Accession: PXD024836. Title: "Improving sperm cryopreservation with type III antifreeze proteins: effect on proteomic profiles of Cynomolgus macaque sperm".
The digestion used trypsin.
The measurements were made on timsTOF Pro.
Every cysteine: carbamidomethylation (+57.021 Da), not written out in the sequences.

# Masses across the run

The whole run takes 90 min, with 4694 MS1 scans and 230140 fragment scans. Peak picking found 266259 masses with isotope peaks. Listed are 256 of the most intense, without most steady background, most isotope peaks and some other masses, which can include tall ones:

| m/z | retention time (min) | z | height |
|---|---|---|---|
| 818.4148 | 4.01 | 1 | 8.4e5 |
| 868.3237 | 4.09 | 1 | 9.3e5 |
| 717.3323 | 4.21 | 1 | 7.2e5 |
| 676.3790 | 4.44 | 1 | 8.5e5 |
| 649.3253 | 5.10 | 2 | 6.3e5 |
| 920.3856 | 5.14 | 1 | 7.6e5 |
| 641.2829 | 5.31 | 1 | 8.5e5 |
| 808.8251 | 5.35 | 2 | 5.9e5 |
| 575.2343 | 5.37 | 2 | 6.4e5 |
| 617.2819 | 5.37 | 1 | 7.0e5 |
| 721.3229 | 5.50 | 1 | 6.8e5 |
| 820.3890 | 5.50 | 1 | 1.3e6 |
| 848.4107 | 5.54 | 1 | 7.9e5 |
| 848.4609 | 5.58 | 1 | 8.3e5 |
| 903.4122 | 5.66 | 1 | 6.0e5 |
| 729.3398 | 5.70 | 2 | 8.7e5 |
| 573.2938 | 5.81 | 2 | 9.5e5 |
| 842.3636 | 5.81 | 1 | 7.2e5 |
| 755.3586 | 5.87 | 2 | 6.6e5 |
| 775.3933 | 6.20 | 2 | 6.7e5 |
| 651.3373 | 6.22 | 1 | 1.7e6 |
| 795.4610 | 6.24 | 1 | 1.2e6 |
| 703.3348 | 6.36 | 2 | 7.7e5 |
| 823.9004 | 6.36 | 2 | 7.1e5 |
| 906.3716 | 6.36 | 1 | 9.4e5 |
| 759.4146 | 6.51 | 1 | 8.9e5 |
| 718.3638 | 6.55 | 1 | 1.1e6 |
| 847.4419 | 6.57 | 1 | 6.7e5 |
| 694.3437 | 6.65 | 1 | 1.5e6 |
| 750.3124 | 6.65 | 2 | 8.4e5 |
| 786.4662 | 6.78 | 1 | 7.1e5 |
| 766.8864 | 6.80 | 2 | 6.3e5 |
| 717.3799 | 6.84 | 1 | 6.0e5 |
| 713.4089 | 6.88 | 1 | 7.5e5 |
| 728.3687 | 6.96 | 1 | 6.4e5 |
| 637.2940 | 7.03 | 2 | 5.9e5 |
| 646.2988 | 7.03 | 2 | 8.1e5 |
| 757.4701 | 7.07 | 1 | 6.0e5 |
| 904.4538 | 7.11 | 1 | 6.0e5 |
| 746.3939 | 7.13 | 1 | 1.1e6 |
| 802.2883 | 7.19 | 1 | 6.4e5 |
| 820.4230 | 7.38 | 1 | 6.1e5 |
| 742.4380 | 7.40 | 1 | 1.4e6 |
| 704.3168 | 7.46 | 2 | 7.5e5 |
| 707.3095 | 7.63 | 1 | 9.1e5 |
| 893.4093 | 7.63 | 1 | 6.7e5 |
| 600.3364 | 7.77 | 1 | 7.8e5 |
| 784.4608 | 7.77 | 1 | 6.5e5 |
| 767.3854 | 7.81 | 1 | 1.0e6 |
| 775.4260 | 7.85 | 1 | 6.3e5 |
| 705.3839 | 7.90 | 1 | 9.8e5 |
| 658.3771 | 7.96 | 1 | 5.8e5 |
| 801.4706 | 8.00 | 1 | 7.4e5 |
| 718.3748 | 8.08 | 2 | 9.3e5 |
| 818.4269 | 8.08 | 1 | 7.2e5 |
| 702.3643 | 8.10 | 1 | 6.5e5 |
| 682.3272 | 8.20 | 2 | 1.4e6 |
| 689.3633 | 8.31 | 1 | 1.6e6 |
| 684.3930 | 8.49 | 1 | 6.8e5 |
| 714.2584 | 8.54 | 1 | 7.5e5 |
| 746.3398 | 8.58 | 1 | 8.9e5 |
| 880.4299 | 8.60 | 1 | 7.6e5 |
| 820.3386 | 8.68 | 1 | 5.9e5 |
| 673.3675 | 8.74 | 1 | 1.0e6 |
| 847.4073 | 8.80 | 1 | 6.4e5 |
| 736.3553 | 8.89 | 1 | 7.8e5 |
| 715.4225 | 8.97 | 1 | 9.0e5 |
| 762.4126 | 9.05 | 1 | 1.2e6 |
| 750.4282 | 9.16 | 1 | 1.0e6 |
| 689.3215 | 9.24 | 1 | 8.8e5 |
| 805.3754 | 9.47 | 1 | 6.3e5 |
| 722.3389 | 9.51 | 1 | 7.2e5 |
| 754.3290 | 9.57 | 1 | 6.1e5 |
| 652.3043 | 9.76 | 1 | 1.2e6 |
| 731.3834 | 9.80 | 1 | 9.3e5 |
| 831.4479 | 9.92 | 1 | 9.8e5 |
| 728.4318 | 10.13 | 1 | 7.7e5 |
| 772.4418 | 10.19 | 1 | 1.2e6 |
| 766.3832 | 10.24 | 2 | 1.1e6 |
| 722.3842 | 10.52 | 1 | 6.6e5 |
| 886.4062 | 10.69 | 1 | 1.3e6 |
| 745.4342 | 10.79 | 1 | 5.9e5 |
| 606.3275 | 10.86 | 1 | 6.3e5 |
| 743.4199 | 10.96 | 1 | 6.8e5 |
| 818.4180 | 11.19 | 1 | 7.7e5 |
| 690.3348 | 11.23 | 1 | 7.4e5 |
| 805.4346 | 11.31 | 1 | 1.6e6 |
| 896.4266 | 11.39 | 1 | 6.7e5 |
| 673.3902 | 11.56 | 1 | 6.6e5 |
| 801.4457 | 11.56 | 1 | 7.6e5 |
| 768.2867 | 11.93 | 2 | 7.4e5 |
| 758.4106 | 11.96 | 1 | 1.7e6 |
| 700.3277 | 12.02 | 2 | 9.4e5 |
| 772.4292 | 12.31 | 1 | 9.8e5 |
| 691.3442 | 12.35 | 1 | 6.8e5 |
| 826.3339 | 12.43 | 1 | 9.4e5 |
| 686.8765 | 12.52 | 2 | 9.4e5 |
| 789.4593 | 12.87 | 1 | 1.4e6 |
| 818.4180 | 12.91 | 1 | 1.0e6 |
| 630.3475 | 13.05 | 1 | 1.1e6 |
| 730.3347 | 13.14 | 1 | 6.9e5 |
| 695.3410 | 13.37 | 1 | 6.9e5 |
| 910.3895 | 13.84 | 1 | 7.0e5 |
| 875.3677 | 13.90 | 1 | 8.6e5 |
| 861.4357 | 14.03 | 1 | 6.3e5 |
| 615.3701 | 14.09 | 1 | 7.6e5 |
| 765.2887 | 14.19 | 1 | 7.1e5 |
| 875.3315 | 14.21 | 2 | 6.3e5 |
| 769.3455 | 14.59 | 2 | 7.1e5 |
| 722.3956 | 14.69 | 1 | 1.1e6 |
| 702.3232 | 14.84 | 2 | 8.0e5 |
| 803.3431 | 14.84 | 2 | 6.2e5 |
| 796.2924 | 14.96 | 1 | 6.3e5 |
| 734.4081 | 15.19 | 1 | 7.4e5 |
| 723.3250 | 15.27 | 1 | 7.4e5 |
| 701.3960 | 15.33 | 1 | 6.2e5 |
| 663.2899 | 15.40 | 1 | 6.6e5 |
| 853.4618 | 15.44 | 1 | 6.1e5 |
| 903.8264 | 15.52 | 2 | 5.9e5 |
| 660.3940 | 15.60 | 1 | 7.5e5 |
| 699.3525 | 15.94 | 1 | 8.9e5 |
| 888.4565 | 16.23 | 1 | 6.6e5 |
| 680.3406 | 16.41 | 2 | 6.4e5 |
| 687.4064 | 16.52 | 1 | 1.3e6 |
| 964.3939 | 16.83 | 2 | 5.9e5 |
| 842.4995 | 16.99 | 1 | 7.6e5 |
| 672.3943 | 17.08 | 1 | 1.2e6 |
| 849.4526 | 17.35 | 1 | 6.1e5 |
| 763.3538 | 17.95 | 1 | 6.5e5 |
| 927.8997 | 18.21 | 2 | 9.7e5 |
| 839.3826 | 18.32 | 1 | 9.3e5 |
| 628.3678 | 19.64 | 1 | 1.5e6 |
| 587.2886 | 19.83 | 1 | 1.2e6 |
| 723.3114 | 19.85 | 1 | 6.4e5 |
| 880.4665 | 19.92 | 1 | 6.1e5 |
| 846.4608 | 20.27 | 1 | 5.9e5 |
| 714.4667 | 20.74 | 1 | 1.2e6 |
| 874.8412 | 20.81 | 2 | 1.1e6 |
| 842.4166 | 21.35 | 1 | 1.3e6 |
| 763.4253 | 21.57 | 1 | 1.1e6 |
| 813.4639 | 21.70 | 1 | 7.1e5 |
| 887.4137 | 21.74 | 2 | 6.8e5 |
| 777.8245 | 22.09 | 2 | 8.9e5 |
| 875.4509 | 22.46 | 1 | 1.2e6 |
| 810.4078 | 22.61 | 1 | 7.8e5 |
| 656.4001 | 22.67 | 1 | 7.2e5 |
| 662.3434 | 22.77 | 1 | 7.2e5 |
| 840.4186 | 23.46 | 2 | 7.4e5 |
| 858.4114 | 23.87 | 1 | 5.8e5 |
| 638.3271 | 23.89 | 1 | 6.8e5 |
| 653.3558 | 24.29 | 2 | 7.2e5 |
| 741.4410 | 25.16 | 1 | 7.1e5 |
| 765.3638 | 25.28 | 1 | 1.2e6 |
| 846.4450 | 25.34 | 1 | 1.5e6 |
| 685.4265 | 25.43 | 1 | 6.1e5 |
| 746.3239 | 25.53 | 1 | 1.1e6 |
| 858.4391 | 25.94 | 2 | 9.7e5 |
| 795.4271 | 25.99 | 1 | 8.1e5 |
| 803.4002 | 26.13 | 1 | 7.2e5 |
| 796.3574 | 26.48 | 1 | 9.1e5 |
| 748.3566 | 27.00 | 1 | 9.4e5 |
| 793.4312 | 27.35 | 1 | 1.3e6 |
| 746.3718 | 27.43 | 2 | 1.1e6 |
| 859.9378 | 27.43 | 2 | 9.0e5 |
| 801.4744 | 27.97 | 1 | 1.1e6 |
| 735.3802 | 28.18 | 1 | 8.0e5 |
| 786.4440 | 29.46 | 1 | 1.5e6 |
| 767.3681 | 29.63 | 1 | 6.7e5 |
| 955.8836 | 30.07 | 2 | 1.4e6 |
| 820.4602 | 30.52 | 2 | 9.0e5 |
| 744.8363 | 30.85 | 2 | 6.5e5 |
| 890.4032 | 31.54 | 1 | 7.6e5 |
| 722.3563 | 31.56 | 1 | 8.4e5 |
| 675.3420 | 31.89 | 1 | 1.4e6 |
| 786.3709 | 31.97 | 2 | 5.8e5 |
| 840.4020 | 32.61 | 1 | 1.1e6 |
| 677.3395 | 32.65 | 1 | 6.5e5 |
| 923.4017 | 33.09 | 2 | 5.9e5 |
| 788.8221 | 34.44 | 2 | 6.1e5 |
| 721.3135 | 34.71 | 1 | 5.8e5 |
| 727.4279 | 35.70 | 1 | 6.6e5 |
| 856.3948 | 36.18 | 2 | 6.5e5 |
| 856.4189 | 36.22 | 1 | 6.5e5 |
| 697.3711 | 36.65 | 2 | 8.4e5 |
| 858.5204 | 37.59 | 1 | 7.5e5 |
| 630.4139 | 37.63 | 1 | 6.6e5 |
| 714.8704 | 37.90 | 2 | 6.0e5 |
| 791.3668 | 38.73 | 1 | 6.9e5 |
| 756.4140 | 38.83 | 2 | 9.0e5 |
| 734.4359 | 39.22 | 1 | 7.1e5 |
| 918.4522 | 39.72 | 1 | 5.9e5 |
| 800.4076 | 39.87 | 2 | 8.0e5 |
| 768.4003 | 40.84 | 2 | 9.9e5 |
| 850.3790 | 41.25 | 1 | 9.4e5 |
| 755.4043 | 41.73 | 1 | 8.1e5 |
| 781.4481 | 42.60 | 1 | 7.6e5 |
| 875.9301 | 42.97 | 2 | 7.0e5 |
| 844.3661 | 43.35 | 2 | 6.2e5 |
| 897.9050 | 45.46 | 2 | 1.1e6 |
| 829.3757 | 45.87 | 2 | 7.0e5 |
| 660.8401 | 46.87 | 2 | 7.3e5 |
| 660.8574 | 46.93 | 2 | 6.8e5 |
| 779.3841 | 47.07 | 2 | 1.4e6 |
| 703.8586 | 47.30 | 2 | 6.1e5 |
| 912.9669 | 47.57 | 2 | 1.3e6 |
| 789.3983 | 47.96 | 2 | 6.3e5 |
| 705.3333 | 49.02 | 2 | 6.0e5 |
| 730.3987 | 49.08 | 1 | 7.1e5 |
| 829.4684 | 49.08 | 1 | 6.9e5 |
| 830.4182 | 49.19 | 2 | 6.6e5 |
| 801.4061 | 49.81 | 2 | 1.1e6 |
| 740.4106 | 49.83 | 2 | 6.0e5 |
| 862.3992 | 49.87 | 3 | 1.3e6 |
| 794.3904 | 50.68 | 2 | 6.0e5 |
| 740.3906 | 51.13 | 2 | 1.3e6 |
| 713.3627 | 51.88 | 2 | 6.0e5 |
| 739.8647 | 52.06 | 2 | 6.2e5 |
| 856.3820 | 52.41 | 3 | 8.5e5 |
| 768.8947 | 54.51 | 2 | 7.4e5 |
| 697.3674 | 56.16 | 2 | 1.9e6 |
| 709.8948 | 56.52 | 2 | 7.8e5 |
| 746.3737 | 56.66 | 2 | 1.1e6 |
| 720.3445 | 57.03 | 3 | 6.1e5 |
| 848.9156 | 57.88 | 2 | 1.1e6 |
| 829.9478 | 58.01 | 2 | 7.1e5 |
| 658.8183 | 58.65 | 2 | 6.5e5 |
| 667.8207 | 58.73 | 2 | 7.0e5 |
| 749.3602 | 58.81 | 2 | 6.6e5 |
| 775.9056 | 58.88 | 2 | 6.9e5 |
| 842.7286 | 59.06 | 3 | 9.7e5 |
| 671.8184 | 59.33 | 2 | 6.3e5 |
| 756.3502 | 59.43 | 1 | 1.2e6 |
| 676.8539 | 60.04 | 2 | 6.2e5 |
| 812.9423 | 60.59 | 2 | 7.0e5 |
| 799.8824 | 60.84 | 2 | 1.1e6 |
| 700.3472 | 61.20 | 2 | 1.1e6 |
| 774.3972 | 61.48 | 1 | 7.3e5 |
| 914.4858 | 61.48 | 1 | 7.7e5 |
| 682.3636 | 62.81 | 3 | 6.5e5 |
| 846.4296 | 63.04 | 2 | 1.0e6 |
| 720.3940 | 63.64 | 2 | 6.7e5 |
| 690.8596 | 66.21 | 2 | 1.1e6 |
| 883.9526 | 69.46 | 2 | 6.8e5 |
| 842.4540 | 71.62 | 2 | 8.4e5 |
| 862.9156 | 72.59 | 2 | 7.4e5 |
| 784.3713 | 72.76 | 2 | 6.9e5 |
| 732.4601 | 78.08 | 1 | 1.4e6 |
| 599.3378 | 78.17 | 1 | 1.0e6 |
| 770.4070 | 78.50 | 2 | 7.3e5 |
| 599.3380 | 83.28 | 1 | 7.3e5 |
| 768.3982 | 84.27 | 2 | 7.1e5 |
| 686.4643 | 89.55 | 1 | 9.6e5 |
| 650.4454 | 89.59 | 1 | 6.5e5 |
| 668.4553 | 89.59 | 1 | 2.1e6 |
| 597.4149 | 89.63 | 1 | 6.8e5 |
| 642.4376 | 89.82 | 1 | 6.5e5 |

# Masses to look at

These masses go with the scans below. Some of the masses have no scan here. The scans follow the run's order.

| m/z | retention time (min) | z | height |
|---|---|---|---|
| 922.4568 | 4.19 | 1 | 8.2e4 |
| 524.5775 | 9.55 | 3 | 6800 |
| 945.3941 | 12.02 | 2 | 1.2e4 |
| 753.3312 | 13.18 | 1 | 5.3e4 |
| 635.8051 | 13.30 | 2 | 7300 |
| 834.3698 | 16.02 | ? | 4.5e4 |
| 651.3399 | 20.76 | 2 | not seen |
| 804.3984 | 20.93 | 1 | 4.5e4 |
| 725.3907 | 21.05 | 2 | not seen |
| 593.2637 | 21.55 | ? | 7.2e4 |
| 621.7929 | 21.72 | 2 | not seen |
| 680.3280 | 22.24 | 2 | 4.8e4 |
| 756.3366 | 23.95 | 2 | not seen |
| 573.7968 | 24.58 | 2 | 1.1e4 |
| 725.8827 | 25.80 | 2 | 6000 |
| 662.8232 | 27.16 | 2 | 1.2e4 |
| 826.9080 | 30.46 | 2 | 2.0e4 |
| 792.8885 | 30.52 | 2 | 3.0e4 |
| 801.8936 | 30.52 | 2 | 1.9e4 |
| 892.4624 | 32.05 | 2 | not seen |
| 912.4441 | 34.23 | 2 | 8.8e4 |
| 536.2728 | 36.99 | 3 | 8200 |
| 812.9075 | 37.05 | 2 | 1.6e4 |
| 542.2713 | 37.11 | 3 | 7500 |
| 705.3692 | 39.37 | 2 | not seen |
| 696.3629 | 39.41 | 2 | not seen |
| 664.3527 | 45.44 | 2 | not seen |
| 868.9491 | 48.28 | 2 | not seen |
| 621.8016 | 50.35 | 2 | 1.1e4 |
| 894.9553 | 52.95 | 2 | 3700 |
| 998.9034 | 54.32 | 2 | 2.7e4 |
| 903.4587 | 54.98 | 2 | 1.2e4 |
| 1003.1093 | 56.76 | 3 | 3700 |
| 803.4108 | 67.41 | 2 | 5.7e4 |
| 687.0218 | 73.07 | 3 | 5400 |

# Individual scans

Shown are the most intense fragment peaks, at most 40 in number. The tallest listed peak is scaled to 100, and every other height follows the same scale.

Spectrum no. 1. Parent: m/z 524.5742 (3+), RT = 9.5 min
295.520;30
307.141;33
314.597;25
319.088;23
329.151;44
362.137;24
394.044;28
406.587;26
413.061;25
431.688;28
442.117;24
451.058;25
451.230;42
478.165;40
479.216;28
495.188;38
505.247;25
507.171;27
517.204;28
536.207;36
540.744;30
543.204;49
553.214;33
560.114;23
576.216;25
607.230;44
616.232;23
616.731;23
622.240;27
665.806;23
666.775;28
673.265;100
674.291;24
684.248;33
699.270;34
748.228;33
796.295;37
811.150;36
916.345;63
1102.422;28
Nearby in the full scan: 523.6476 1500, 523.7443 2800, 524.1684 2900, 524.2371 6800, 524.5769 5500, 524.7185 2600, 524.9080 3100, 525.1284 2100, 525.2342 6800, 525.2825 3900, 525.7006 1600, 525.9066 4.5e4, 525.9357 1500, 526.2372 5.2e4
Assigned peaks: y2+ = 307.141; DQHN internal = 495.188; y4+ = 536.207; y8-NH3++ = 543.204; y9-H2O++ = 607.230; y9++ = 616.232; y9++ isotope = 616.731; y5+ = 673.265; y7+ = 916.345; y8+ = 1102.422
Best candidate: LKVEWDQHNDCK, probability 0.99

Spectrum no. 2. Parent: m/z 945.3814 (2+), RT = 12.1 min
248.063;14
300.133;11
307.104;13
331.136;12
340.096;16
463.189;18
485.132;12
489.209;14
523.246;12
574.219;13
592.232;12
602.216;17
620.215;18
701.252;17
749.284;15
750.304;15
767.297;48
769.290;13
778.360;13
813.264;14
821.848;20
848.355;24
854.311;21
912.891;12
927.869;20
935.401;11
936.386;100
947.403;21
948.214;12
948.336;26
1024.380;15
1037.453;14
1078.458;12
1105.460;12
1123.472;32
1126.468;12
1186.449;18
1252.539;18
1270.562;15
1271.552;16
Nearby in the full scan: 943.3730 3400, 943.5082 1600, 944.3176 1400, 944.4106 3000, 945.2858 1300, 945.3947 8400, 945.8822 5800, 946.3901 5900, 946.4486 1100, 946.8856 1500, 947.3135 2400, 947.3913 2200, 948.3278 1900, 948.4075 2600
Assigned peaks: a3+ = 307.104; b6-H2O+ = 602.216; b7-H2O+ = 749.284; b7+ = 767.297; y16++ = 778.360; y17++ = 821.848; y9+ = 848.355; y10+ = 935.401; p-H2O++ = 936.386; b10-H2O+ = 1024.380; y12-H2O+ = 1105.460; y12+ = 1123.472; b12+ = 1186.449; y13-H2O+ = 1252.539; y13+ = 1270.562
Best candidate: SCSGVEFSTSGSSNTDT[Dehydrated]GK, probability 0.10 or SCSGVEFSTSGSSNT[Dehydrated]DTGK, probability 0.10 or SCSGVEFSTSGSS[Dehydrated]NTDTGK, probability 0.05 or SCSGVEFSTSGS[Dehydrated]SNTDTGK, probability 0.05 or none of these, probability 0.70
The site of the modification is ambiguous.

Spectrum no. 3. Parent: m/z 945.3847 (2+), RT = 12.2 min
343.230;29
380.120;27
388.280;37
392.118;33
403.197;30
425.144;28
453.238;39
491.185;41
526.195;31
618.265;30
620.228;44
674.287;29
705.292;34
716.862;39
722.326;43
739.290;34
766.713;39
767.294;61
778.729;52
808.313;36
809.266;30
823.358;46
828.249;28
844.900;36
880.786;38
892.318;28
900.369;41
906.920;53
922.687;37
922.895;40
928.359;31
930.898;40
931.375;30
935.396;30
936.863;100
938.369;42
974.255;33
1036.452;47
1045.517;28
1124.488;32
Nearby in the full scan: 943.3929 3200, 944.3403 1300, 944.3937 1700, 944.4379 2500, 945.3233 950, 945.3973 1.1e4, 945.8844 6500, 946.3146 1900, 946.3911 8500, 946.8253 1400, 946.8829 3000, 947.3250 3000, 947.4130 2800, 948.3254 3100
Assigned peaks: b4+ = 392.118; b5+ = 491.185; y6-NH3+ = 618.265; b6+ = 620.228; y7-NH3+ = 705.292; y7+ = 722.326; b7+ = 767.294; y10+ = 935.396; p-NH3++ = 936.863; y11+ = 1036.452
Best candidate: SCSGVEFSTS[Dehydrated]GSSNTDTGK, probability 0.15 or SCSGVEFSTSGS[Dehydrated]SNTDTGK, probability 0.15 or none of these, probability 0.70
The site of the modification is ambiguous.

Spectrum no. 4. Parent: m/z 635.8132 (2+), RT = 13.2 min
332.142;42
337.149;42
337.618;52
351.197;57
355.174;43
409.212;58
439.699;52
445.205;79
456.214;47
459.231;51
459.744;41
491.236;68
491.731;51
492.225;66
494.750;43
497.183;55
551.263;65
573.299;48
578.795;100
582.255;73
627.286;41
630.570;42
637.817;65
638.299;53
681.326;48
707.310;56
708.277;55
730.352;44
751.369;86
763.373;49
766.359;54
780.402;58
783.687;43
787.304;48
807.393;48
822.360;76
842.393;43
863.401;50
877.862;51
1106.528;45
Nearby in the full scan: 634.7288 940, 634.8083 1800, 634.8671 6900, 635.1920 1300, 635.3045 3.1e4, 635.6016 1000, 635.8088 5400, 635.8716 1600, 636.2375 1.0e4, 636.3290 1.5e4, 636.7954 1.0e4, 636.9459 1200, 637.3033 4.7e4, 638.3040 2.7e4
Assigned peaks: b4-NH3+ = 337.149; y3+ = 351.197; y8++ = 459.231; b5+ = 491.236; y9++ = 494.750; y11++ = 578.795; b7+ = 708.277; y7-NH3+ = 763.373; y7+ = 780.402; b11-H2O+ = 1106.528
Best candidate: NPAAHCGLVGFK, probability 0.95

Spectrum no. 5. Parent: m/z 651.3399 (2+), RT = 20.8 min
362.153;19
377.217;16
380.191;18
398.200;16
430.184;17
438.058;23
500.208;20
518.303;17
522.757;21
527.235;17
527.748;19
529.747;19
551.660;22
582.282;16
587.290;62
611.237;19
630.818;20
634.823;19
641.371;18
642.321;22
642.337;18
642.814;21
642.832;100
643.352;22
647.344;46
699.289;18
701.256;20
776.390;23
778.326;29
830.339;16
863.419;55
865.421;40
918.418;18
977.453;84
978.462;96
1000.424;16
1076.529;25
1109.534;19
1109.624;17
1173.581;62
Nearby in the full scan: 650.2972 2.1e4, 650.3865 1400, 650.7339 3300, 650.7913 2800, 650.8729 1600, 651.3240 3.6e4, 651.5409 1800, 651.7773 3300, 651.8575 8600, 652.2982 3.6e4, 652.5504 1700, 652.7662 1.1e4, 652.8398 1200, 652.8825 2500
Assigned peaks: y6-NH3++ = 380.191; PVNS internal = 398.200; VNSE internal = 430.184; y4+ = 518.303; PVNSE internal = 527.235; y10++ = 587.290; p-H2O++ = 642.337; p-NH3++ = 642.832; y5+ = 647.344; y6+ = 776.390; y7+ = 863.419; y8+ = 977.453; y8+ isotope = 978.462; y9+ = 1076.529; b10-H2O+ = 1109.534; y10+ = 1173.581
Best candidate: KPVNSEEMVLR, probability 0.99

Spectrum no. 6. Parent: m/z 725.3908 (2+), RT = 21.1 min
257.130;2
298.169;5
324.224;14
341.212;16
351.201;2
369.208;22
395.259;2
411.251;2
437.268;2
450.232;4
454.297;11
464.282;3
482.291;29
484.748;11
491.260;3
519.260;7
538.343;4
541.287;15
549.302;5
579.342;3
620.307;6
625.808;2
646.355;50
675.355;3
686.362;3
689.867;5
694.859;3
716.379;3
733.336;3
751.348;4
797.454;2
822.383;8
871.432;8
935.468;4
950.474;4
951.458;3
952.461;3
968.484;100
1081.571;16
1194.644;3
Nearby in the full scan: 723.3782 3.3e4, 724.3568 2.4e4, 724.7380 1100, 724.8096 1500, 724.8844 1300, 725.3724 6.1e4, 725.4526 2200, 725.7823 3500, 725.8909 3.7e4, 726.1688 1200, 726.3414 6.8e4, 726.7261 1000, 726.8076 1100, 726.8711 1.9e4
Assigned peaks: PLL internal = 324.224; a4+ = 341.212; b4-H2O+ = 351.201; b4+ = 369.208; LLPA internal = 395.259; y4+ = 450.232; a5+ = 454.297; b5-H2O+ = 464.282; b5+ = 482.291; y9++ = 484.748; PANHV internal = 519.260; y10++ = 541.287; y5+ = 549.302; b6+ = 579.342; PANHVT internal = 620.307; y12++ = 646.355; y6+ = 686.362; y13++ = 689.867; p-H2O++ = 716.379; y8+ = 871.432; y9-H2O+ = 950.474; y9-NH3+ = 951.458; y9+ = 968.484; y10+ = 1081.571; y11+ = 1194.644
Best candidate: ASPLLPANHVTMAK, probability 0.99

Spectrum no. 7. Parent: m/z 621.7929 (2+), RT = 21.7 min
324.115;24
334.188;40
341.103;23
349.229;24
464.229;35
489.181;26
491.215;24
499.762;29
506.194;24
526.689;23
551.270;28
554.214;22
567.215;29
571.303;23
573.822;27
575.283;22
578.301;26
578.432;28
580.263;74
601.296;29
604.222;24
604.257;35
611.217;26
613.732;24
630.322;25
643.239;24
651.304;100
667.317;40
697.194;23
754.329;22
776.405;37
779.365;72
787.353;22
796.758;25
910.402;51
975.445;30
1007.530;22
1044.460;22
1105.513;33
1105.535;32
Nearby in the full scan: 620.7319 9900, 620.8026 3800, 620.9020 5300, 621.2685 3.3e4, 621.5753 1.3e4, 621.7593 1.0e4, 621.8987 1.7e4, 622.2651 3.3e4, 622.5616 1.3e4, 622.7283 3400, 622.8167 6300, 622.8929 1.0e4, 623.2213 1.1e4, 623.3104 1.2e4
Assigned peaks: y3+ = 464.229; b5+ = 580.263; b6+ = 651.304; y6+ = 776.405; b7+ = 779.365; b8+ = 910.402; y9+ = 1105.535
Best candidate: HAEELAQMWK, probability 0.99

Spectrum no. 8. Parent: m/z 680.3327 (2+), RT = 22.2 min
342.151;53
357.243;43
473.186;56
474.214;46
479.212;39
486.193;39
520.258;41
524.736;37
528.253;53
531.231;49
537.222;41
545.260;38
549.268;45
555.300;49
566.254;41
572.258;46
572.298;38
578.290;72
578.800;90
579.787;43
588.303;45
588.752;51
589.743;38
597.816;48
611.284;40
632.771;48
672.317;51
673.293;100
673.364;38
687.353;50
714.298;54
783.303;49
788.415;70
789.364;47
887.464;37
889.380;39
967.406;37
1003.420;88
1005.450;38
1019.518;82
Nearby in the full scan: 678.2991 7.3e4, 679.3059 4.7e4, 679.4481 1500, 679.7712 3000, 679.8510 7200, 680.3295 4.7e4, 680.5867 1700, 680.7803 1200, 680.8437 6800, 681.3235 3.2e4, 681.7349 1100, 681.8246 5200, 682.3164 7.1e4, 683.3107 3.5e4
Assigned peaks: b3+ = 342.151; y3+ = 357.243; b4+ = 473.186; y5-H2O+ = 555.300; b5+ = 572.258; y10++ = 578.290; b6+ = 673.293; y6+ = 687.353; y7+ = 788.415; y8+ = 887.464; b9+ = 1003.420
Best candidate: GFHMVTNESPLK, probability 0.90

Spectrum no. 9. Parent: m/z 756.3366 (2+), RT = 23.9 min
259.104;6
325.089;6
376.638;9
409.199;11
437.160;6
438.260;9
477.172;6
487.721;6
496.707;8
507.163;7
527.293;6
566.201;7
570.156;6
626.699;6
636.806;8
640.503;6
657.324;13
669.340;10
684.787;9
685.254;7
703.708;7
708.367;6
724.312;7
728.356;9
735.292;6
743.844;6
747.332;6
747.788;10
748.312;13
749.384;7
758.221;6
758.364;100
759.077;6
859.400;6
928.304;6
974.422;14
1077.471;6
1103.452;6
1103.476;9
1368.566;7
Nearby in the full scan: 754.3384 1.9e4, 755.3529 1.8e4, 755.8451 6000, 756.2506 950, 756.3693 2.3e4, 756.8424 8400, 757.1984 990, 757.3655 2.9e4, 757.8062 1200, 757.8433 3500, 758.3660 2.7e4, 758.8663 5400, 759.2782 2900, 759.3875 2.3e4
Assigned peaks: y3+ = 409.199; b9++ = 487.721; b6+ = 657.324; b7+ = 728.356; p-H2O++ = 747.332; b8+ = 859.400; b9+ = 974.422; b10+ = 1103.476
Best candidate: RDGVTQAMDEFDK, probability 0.80 or none of these, probability 0.20

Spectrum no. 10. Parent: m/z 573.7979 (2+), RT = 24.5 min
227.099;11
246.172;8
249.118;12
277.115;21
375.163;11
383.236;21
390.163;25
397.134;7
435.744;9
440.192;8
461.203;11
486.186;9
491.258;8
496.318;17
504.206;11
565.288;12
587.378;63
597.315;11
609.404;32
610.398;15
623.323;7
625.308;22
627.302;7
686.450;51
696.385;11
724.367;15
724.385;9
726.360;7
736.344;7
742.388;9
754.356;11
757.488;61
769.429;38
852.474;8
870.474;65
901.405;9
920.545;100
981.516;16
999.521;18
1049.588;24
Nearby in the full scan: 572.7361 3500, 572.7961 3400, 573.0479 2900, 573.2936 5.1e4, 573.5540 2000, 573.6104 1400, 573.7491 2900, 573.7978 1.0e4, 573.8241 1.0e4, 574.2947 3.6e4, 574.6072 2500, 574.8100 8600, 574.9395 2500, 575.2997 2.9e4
Assigned peaks: a2+ = 249.118; b2+ = 277.115; TCL internal = 375.163; y3+ = 383.236; y7++ = 435.744; y8-H2O++ = 491.258; y4+ = 496.318; ETCL internal = 504.206; p-NH3++ = 565.288; y5+ = 609.404; y6+ = 769.429; y7-H2O+ = 852.474; y7+ = 870.474; b7+ = 901.405; y8-H2O+ = 981.516; y8+ = 999.521
Best candidate: FETCLLHVK, probability 0.99

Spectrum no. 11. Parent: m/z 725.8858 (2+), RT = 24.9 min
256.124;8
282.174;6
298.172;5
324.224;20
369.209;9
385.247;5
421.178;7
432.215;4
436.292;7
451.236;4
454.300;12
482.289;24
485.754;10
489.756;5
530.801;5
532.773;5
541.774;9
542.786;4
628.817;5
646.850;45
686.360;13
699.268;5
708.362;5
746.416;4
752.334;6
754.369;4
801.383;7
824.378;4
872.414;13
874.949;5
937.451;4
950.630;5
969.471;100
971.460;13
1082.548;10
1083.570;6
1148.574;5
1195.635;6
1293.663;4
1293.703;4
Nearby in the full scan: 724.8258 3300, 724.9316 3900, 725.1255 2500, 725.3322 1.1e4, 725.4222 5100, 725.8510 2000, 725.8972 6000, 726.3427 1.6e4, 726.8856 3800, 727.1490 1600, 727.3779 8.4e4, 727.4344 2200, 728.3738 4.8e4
Relative to scan 6, the neutral mass is about 0.99 Da heavier. The peaks in common include scan 6's b4+, b5+ and y6+. Shifted by that mass, divided by the ion's charge: that scan's y8+ to 872.414, y9+ to 969.471, y10+ to 1082.548, y10++ to 541.774, y11+ to 1195.635.
Assigned peaks: b3+ = 256.124; SPL internal = 298.172; PLL internal = 324.224; b4+ = 369.209; PAN[Deamidated]H internal = 421.178; y4-H2O+ = 432.215; a5+ = 454.300; b5+ = 482.289; y10-H2O++ = 532.773; y10++ = 541.774; b11-H2O++ = 542.786; y12++ = 646.850; y6+ = 686.360; y7+ = 801.383; y8+ = 872.414; y9+ = 969.471; y10+ = 1082.548; y11+ = 1195.635
Best candidate: ASPLLPAN[Deamidated]HVTMAK, probability 0.98

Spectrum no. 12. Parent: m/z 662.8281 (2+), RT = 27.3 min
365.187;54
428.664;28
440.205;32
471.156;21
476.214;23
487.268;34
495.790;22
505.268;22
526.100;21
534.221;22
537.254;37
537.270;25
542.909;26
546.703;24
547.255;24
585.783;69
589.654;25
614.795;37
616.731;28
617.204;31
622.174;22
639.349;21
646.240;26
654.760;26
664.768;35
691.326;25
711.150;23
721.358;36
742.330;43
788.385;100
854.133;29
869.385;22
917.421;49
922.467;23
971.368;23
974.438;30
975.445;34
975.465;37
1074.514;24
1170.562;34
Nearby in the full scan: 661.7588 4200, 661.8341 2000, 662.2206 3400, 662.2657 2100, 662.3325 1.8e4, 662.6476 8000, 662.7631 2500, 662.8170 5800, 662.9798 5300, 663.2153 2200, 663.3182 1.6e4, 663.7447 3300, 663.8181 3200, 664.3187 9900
Assigned peaks: y4+ = 505.268; b6+ = 537.270; y11++ = 585.783; y6+ = 691.326; y7+ = 788.385; y8+ = 917.421; y9+ = 974.438; y9+ isotope = 975.445; y11+ = 1170.562
Best candidate: PGPVGEPADSDKR, probability 0.90

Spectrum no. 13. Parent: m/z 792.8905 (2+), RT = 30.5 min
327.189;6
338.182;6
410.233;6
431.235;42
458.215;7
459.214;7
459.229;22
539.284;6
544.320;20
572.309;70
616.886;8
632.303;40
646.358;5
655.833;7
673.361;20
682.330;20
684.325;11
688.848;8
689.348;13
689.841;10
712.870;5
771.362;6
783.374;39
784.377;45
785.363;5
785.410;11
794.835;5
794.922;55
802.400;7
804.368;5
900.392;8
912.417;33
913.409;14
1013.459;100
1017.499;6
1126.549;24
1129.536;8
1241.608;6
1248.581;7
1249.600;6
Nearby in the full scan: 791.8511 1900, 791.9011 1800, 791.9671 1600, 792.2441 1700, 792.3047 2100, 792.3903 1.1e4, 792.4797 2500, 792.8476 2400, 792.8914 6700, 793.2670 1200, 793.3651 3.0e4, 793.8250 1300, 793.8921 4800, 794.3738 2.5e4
Assigned peaks: y2+ = 338.182; a4+ = 431.235; b4+ = 459.229; a5+ = 544.320; b5+ = 572.309; y10++ = 632.303; b6+ = 673.361; y5+ = 682.330; y11++ = 688.848; y11++ isotope = 689.348; y6+ = 783.374; p-NH3++ = 784.377; b7+ = 802.400; y7+ = 912.417; y8+ = 1013.459; y9+ = 1126.549
Best candidate: [Glu->pyro-Glu]-EPLHITETCLAYR, probability 0.70 or none of these, probability 0.30

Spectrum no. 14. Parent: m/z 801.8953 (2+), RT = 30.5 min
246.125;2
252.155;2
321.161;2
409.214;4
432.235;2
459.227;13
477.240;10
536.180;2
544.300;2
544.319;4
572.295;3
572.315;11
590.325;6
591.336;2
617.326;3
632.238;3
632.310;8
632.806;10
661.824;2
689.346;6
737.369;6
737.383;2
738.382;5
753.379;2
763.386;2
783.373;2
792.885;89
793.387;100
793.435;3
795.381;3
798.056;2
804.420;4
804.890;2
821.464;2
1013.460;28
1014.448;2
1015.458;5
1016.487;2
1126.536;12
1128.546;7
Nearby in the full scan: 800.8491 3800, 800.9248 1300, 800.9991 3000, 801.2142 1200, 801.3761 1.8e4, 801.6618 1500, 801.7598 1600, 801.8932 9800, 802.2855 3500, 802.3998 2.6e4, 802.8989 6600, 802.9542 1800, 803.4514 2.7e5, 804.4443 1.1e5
Assigned peaks: y3+ = 409.214; b4-H2O+ = 459.227; b4+ = 477.240; b5-H2O+ = 572.315; b5+ = 590.325; y10++ = 632.310; y10++ isotope = 632.806; y12++ = 737.369; y6+ = 783.373; p-H2O++ = 792.885; p-NH3++ = 793.387; y8+ = 1013.460; y9+ = 1126.536
Best candidate: EPLHITETCLAYR, probability 0.99

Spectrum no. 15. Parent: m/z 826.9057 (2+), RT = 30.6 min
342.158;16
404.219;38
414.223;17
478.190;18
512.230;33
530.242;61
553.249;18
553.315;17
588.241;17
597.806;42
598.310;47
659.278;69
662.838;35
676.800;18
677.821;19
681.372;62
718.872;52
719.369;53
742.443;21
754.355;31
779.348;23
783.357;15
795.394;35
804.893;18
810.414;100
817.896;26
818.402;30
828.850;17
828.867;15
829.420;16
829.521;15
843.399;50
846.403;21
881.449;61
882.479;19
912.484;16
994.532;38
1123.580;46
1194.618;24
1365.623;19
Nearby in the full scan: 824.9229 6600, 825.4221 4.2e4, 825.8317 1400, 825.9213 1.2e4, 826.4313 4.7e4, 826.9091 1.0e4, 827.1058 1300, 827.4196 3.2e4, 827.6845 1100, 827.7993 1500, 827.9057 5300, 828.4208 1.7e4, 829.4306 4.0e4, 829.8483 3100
Assigned peaks: b5-H2O+ = 512.230; b5+ = 530.242; y4+ = 553.315; y10++ = 597.806; y10++ isotope = 598.310; b6+ = 659.278; y5+ = 681.372; y12++ = 718.872; y12++ isotope = 719.369; b7-H2O+ = 754.355; y6+ = 810.414; p-H2O++ = 817.896; p-NH3++ = 818.402; b8+ = 843.399; y7+ = 881.449; y8+ = 994.532; y9+ = 1123.580; y10+ = 1194.618; b12+ = 1365.623
Best candidate: SELEAELAEQQHLR, probability 0.99

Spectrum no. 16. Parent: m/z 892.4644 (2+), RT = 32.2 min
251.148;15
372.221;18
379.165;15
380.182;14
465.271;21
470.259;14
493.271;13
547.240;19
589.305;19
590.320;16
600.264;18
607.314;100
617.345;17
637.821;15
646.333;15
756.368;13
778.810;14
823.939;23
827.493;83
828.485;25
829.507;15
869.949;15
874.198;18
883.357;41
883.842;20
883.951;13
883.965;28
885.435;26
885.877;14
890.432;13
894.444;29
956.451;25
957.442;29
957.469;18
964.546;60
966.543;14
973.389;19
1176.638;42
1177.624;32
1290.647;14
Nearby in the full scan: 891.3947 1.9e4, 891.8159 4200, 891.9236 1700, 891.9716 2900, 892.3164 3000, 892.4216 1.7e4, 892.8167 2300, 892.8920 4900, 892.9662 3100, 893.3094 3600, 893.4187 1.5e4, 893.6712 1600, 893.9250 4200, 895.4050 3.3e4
Assigned peaks: b2+ = 251.148; y3-NH3+ = 372.221; LEIN internal = 470.259; b4+ = 493.271; b5-H2O+ = 589.305; b5+ = 607.314; y5+ = 617.345; y7+ = 827.493; b8+ = 956.451; y8+ = 964.546; y10+ = 1176.638
Best candidate: HLEINPDHPIVETLR as its M+1 isotope, probability 0.25 or HLEIN[Deamidated]PDHPIVETLR, probability 0.15 or none of these, probability 0.60

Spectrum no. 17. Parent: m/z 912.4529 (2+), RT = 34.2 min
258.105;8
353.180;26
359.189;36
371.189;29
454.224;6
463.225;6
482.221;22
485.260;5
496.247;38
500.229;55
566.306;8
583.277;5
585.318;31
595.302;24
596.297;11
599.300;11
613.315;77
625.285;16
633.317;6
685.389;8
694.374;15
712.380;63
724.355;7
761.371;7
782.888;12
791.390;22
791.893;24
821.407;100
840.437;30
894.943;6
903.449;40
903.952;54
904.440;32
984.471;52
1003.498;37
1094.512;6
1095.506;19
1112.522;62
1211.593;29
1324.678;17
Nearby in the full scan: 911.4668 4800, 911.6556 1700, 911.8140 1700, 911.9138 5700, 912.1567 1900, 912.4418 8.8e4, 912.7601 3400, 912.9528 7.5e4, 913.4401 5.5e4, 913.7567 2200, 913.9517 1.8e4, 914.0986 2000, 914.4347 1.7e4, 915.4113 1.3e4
Assigned peaks: QE internal = 258.105; b3-H2O+ = 353.180; y3+ = 359.189; b3+ = 371.189; PVEH internal = 463.225; b4-H2O+ = 482.221; y4+ = 496.247; b4+ = 500.229; a5+ = 585.318; b5-H2O+ = 595.302; b5+ = 613.315; y5+ = 625.285; b6-H2O+ = 694.374; b6+ = 712.380; y6+ = 724.355; y13++ = 791.390; y13++ isotope = 791.893; y7+ = 821.407; b7+ = 840.437; p-H2O++ = 903.449; p-H2O++ isotope = 903.952; y8+ = 984.471; b8+ = 1003.498; y9-H2O+ = 1094.512; y9-NH3+ = 1095.506; y9+ = 1112.522; y10+ = 1211.593; y11+ = 1324.678
Best candidate: ELQELVQYPVEHPDK, probability 0.99

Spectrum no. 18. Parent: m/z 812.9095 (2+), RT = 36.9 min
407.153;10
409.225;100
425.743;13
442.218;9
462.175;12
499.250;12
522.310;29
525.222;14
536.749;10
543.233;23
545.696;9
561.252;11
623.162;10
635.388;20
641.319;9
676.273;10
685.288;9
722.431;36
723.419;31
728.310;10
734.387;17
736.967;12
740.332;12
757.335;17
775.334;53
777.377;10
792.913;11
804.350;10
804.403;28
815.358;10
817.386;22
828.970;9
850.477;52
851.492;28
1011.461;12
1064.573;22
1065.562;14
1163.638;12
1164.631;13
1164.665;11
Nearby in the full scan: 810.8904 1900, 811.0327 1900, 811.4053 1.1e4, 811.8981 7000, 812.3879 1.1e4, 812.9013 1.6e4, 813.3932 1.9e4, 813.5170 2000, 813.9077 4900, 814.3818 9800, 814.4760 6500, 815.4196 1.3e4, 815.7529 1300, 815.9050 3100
Assigned peaks: y3+ = 409.225; y7++ = 425.743; b5+ = 462.175; y4+ = 522.310; b6-H2O+ = 543.233; b6+ = 561.252; y5+ = 635.388; b7+ = 676.273; y6+ = 722.431; b8-H2O+ = 757.335; b8+ = 775.334; p-NH3++ = 804.403; y7+ = 850.477; y9+ = 1064.573; y10+ = 1163.638; y10+ isotope = 1164.631
Best candidate: SATDSVDVQSILPHR, probability 0.99

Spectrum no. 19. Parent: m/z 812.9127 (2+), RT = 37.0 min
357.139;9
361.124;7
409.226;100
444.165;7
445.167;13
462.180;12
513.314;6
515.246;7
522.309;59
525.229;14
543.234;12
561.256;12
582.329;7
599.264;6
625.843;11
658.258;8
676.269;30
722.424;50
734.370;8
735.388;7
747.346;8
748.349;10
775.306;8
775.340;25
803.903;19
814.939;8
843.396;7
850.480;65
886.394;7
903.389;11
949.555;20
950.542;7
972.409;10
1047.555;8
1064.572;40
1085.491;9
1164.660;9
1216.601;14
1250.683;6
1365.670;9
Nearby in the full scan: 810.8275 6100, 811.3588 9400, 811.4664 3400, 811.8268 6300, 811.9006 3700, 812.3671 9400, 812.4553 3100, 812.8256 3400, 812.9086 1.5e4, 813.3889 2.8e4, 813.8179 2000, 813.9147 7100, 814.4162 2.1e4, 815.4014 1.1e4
The same precursor as scan 18 and at about the same time. The peaks in common include that scan's b6+, b7+, b8+, y3+, y4+, y6+, y7+ and y9+.
Assigned peaks: b4-H2O+ = 357.139; y3+ = 409.226; b5-H2O+ = 444.165; b5+ = 462.180; y4+ = 522.309; b6-H2O+ = 543.234; b6+ = 561.256; y10++ = 582.329; y11++ = 625.843; b7-H2O+ = 658.258; b7+ = 676.269; y6+ = 722.424; a8+ = 747.346; b8+ = 775.340; p-H2O++ = 803.903; y7+ = 850.480; b9+ = 903.389; y8+ = 949.555; b10-H2O+ = 972.409; y9-NH3+ = 1047.555; y9+ = 1064.572; b11-H2O+ = 1085.491; b12+ = 1216.601; y11+ = 1250.683
Best candidate: SATDSVDVQSILPHR, probability 0.99

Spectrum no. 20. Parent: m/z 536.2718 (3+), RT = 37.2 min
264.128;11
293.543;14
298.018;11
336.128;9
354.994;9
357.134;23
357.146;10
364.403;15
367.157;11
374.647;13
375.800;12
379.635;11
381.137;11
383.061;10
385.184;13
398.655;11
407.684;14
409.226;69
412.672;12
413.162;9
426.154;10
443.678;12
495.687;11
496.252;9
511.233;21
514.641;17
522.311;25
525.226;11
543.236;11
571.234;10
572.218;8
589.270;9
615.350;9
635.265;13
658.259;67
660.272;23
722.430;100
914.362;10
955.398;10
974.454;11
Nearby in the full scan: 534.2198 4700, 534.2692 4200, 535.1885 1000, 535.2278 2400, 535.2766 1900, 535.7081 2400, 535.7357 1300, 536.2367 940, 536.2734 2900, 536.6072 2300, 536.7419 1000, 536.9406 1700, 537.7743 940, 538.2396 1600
Assigned peaks: b4+ = 357.146; y3+ = 409.226; b5-H2O+ = 426.154; y4+ = 522.311; b6-H2O+ = 525.226; b6+ = 543.236; b7+ = 658.259; y6+ = 722.430; b10-NH3+ = 955.398
Best candidate: SAT[Dehydrated]DSVDVQSILPHR, probability 0.10 or SATDS[Dehydrated]VDVQSILPHR, probability 0.10 or S[Dehydrated]ATDSVDVQSILPHR, probability 0.10 or SATD[Dehydrated]SVDVQSILPHR, probability 0.05 or none of these, probability 0.65
The site of the modification is ambiguous.

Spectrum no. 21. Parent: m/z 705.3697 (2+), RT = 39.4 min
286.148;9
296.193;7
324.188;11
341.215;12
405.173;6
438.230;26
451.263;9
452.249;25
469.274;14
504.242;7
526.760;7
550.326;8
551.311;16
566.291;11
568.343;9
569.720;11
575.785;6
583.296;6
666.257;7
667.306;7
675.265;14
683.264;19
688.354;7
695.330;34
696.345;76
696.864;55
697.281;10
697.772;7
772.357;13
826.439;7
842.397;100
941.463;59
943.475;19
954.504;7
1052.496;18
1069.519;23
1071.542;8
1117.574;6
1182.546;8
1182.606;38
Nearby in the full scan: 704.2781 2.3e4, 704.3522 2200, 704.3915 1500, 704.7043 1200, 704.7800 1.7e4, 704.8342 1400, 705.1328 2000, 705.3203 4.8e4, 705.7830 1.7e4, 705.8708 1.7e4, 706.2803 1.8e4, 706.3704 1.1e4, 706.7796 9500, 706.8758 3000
Assigned peaks: b3-NH3+ = 324.188; b3+ = 341.215; FEQ internal = 405.173; y3+ = 438.230; b4-H2O+ = 451.263; b4-NH3+ = 452.249; b4+ = 469.274; QVFE internal = 504.242; b5-H2O+ = 550.326; b5-NH3+ = 551.311; y4+ = 566.291; b5+ = 568.343; y9-NH3++ = 583.296; y5+ = 695.330; p-NH3++ = 696.864; b7-H2O+ = 826.439; y6+ = 842.397; y7+ = 941.463; b8-H2O+ = 954.504; y8-NH3+ = 1052.496; y8+ = 1069.519; y9+ = 1182.606
Best candidate: QVLQVFEQYQK, probability 0.99

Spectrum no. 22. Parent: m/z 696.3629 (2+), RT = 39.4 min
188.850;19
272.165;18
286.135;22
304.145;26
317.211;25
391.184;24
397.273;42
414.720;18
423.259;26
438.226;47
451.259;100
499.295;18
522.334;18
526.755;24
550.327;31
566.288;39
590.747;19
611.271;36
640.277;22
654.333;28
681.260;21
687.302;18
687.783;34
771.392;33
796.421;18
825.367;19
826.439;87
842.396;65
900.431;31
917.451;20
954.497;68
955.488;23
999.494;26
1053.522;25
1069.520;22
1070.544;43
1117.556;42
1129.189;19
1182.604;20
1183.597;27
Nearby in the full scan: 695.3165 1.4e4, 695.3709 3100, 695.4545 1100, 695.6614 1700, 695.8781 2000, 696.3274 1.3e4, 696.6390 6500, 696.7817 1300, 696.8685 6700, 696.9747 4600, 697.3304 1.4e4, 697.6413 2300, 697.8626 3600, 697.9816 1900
Assigned peaks: none made
Best candidate: unknown

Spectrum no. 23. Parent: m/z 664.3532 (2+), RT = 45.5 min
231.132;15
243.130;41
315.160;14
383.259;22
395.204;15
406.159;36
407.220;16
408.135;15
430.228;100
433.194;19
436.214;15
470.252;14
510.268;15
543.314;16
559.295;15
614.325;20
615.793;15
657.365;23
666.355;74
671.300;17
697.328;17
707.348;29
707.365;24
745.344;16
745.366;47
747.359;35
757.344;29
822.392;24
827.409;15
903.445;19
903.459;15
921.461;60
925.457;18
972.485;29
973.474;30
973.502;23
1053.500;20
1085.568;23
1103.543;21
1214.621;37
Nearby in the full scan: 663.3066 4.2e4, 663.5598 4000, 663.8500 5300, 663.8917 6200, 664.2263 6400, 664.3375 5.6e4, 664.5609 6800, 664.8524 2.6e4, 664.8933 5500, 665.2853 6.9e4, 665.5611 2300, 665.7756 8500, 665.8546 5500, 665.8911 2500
Assigned peaks: b2+ = 243.130; y3-H2O+ = 315.160; y4+ = 430.228; b4+ = 470.252; y5+ = 543.314; y7+ = 745.366; y9+ = 972.485; y10+ = 1085.568; y11+ = 1214.621
Best candidate: IEINLSDIPEGK, probability 0.99

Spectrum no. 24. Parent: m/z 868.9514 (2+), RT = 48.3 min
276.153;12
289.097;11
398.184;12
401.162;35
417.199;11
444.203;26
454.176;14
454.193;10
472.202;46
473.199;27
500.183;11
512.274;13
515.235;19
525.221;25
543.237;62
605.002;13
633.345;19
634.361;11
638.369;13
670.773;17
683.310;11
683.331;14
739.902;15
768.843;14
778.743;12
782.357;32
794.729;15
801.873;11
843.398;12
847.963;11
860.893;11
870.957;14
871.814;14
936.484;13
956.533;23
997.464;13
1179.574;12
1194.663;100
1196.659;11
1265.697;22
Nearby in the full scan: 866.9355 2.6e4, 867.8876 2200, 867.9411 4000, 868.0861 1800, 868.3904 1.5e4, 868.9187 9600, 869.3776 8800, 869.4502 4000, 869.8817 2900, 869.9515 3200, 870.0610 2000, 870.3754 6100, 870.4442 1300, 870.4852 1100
Assigned peaks: b4+ = 401.162; a5+ = 444.203; b5-H2O+ = 454.193; b5+ = 472.202; b6-H2O+ = 525.221; b6+ = 543.237; y13++ = 633.345; y16++ = 739.902; b9+ = 782.357; y12+ = 1194.663; y13+ = 1265.697
Best candidate: EEAAAAPAAAPDDLALLK, probability 0.90

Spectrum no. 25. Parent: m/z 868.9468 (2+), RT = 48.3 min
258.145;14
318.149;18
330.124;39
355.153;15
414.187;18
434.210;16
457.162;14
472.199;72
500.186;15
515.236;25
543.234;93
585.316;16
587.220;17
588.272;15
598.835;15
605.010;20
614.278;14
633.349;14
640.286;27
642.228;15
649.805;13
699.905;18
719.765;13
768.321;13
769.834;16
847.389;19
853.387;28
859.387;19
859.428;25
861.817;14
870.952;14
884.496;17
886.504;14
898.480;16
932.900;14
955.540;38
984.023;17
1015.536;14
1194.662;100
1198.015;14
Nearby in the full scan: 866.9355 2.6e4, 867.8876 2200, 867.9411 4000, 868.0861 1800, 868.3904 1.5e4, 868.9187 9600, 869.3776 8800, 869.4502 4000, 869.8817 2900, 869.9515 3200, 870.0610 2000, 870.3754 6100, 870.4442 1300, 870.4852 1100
Same precursor as scan 24 and at about the same time. The peaks in common include that scan's b5+, b6+, y12+ and y13++.
Assigned peaks: b3+ = 330.124; b5+ = 472.199; a6+ = 515.236; b6+ = 543.234; y13++ = 633.349; b7+ = 640.286; b10+ = 853.387; y8+ = 884.496; y9+ = 955.540; y12+ = 1194.662
Best candidate: EEAAAAPAAAPDDLALLK, probability 0.90

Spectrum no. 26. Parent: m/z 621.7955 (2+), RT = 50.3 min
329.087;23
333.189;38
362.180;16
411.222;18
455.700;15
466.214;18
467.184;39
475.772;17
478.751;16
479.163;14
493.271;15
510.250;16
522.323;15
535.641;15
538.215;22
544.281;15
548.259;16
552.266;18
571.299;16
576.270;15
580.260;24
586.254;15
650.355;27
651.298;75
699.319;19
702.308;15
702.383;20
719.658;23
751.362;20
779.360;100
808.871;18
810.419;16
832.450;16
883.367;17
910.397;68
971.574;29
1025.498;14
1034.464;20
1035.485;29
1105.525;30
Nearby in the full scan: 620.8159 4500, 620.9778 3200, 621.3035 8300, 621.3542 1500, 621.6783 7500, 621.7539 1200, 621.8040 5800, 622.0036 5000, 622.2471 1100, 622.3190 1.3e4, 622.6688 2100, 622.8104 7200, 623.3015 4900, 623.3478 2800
The same precursor as scan 7, but 29 min later. The peaks in common include that scan's b5+, b6+, b7+, b8+ and y9+.
Assigned peaks: y2+ = 333.189; b8++ = 455.700; b4+ = 467.184; b5+ = 580.260; b6+ = 651.298; a7+ = 751.362; b7+ = 779.360; b8+ = 910.397; y9+ = 1105.525
Best candidate: HAEELAQMWK, probability 0.95

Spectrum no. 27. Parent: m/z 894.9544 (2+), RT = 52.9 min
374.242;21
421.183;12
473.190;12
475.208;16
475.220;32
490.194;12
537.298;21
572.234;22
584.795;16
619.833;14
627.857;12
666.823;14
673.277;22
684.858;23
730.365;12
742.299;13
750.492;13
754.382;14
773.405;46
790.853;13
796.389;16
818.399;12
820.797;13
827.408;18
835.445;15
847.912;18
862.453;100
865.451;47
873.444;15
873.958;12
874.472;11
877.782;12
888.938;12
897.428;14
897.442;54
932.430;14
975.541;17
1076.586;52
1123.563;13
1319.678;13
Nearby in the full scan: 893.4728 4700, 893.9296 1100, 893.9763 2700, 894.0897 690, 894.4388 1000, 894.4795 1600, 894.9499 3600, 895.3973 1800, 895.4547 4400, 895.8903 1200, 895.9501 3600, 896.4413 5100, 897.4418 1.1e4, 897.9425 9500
Assigned peaks: b12++ = 684.858; b15-H2O++ = 827.408; b7+ = 835.445
Best candidate: [Carbamyl]-LNKHGIEFSVISSSEV, probability 0.15 or LNK[Carbamyl]HGIEFSVISSSEV, probability 0.10 or none of these, probability 0.75
The site of the modification is ambiguous.

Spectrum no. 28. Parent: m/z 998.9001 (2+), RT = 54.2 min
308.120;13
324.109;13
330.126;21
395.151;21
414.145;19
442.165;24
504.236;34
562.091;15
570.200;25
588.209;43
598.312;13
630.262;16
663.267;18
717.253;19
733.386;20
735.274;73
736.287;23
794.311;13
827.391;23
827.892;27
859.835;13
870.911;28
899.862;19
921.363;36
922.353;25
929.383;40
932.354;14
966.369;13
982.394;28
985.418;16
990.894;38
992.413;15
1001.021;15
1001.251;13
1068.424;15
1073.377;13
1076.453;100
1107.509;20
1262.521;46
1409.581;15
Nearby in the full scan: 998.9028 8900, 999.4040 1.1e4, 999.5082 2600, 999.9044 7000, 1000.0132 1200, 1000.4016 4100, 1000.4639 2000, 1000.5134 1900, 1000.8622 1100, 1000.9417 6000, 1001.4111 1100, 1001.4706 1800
Assigned peaks: b3+ = 330.126; y4+ = 504.236; b5-H2O+ = 570.200; b5+ = 588.209; b6-H2O+ = 717.253; b6+ = 735.274; b13++ = 859.835; b14-NH3++ = 899.862; b7+ = 921.363; y7+ = 929.383; b8+ = 1068.424; y8+ = 1076.453; y9+ = 1262.521; y10+ = 1409.581
Best candidate: EAEEEFWFCQHPQPY, probability 0.99

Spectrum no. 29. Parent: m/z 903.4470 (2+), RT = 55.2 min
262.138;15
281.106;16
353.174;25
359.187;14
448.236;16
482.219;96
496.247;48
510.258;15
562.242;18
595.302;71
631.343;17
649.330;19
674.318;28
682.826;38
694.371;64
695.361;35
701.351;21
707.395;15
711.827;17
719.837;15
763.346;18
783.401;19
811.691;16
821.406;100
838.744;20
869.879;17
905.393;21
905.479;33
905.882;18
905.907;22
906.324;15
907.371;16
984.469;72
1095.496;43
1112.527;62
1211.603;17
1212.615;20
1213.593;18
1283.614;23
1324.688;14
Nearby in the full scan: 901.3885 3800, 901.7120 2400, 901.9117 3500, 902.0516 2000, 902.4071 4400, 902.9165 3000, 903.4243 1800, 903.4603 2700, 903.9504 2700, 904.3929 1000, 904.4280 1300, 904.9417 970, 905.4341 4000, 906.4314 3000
Relative to scan 17, this peptide measures about 18.01 Da lighter. Shared peaks include that scan's y3+, y4+, y7+, y8+, y9+, y10+ and y11+. Moved by the same mass: that scan's b3+ to 353.174, b4+ to 482.219, b5+ to 595.302, b6+ to 694.371.
Assigned peaks: y2+ = 262.138; b3+ = 353.174; y3+ = 359.187; b4+ = 482.219; y4+ = 496.247; b5+ = 595.302; b6+ = 694.371; y7+ = 821.406; y8+ = 984.469; y9-NH3+ = 1095.496; y9+ = 1112.527; y10+ = 1211.603; y10+ isotope = 1212.615; y11+ = 1324.688
Best candidate: [Glu->pyro-Glu]-ELQELVQYPVEHPDK, probability 0.75 or none of these, probability 0.25

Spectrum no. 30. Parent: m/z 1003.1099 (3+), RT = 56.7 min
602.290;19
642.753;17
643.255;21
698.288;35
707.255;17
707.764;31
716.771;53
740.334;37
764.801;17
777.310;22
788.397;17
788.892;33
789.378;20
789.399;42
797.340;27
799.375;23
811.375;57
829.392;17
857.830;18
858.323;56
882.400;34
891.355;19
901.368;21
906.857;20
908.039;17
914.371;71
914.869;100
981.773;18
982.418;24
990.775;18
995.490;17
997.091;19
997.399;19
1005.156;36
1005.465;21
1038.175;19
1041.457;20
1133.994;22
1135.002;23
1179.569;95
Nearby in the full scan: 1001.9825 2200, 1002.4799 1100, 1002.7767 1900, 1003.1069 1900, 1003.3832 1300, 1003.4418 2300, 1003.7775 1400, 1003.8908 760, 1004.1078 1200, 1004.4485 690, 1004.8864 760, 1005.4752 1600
Assigned peaks: b11++ = 642.753; b11++ isotope = 643.255; b6+ = 698.288; b12-H2O++ = 707.255; b12-NH3++ = 707.764; y6+ = 740.334; b13++ = 764.801; y15++ = 788.397; y15++ isotope = 788.892; y15++ 2nd isotope = 789.399; b7+ = 797.340; y7+ = 811.375; b15++ = 857.830; y8+ = 882.400; b16++ = 914.371; b16++ isotope = 914.869; y9+ = 995.490; p-NH3+++ = 997.091; b18-H2O++ = 997.399; b21++ = 1133.994; y11+ = 1179.569
Best candidate: SHCLAEVENDEM[Oxidation]PADLPSLAADYVESK as its M+1 isotope, probability 0.85 or SHCLAEVEN[Deamidated]DEM[Oxidation]PADLPSLAADYVESK, probability 0.05
The extra dalton could be deamidation or an isotope peak.

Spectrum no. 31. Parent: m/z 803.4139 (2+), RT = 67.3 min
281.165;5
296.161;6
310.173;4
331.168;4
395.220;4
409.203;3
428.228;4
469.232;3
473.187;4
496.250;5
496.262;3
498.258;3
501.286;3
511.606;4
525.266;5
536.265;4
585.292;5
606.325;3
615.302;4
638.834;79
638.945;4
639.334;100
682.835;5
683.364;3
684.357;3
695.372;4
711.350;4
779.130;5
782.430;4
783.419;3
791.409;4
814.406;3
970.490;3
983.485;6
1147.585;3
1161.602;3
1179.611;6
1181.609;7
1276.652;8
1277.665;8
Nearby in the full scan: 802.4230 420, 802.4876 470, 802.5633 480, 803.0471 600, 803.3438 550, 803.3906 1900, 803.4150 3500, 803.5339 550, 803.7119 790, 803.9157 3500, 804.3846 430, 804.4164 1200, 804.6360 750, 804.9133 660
Assigned peaks: y2+ = 310.173; b4-H2O+ = 409.203; y3+ = 496.250; y10++ = 638.834; y10++ isotope = 639.334; y11++ = 695.372; y7+ = 983.485; y9-H2O+ = 1161.602; y9+ = 1179.611; y10+ = 1276.652; y10+ isotope = 1277.665
Best candidate: ESLPPVTTWVWYK, probability 0.99

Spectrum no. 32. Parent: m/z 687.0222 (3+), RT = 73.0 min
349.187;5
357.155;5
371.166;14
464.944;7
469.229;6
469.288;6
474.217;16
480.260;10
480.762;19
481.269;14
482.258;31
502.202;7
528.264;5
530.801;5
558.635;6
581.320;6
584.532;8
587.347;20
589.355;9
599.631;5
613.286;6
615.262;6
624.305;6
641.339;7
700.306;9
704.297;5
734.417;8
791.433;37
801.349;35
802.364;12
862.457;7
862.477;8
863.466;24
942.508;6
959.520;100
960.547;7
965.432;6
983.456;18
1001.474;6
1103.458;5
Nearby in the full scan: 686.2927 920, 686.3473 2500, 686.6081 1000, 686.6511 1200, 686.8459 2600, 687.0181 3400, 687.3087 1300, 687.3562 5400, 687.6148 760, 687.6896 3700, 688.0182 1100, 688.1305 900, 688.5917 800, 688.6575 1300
Assigned peaks: b3+ = 371.166; y9++ = 480.260; b4+ = 502.202; y5+ = 587.347; b6+ = 700.306; y6+ = 734.417; y7+ = 791.433; b7+ = 801.349; y8+ = 862.477; y9-NH3+ = 942.508; y9+ = 959.520; b9-H2O+ = 983.456; b9+ = 1001.474
Best candidate: PSWMPTTVTVPAGFTLPTR, probability 0.99

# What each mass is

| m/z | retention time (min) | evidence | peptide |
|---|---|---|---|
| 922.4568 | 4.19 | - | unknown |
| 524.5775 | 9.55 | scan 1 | LKVEWDQHNDCK |
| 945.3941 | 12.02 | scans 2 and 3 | SCSGVEFSTS[Dehydrated]GSSNTDTGK (only a guess) |
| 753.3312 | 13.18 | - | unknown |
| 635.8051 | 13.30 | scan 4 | NPAAHCGLVGFK |
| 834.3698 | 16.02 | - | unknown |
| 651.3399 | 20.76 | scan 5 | KPVNSEEMVLR |
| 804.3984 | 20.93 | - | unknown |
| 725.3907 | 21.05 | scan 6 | ASPLLPANHVTMAK |
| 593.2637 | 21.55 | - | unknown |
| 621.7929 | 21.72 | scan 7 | HAEELAQMWK |
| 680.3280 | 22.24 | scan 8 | GFHMVTNESPLK |
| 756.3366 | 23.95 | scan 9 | RDGVTQAMDEFDK (uncertain) |
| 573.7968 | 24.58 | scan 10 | FETCLLHVK |
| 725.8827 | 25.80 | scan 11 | ASPLLPAN[Deamidated]HVTMAK |
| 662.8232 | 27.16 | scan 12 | PGPVGEPADSDKR |
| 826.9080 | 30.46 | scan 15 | SELEAELAEQQHLR |
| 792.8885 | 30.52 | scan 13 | [Glu->pyro-Glu]-EPLHITETCLAYR (uncertain) |
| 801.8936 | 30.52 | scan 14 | EPLHITETCLAYR |
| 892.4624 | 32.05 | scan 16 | HLEINPDHPIVETLR as its M+1 isotope (only a guess) |
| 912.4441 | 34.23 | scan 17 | ELQELVQYPVEHPDK |
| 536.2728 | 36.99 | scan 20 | SAT[Dehydrated]DSVDVQSILPHR (only a guess) |
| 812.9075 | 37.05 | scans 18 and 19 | SATDSVDVQSILPHR |
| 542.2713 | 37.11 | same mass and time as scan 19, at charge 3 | SATDSVDVQSILPHR |
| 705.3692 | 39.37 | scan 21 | QVLQVFEQYQK |
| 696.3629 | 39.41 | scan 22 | unknown |
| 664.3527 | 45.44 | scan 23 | IEINLSDIPEGK |
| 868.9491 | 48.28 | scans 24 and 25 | EEAAAAPAAAPDDLALLK |
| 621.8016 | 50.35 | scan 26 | HAEELAQMWK |
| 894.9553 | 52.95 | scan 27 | [Carbamyl]-LNKHGIEFSVISSSEV (only a guess) |
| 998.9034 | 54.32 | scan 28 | EAEEEFWFCQHPQPY |
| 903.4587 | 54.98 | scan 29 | [Glu->pyro-Glu]-ELQELVQYPVEHPDK (uncertain) |
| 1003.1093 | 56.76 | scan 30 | SHCLAEVENDEM[Oxidation]PADLPSLAADYVESK as its M+1 isotope |
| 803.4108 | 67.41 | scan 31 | ESLPPVTTWVWYK |
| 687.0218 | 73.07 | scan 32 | PSWMPTTVTVPAGFTLPTR |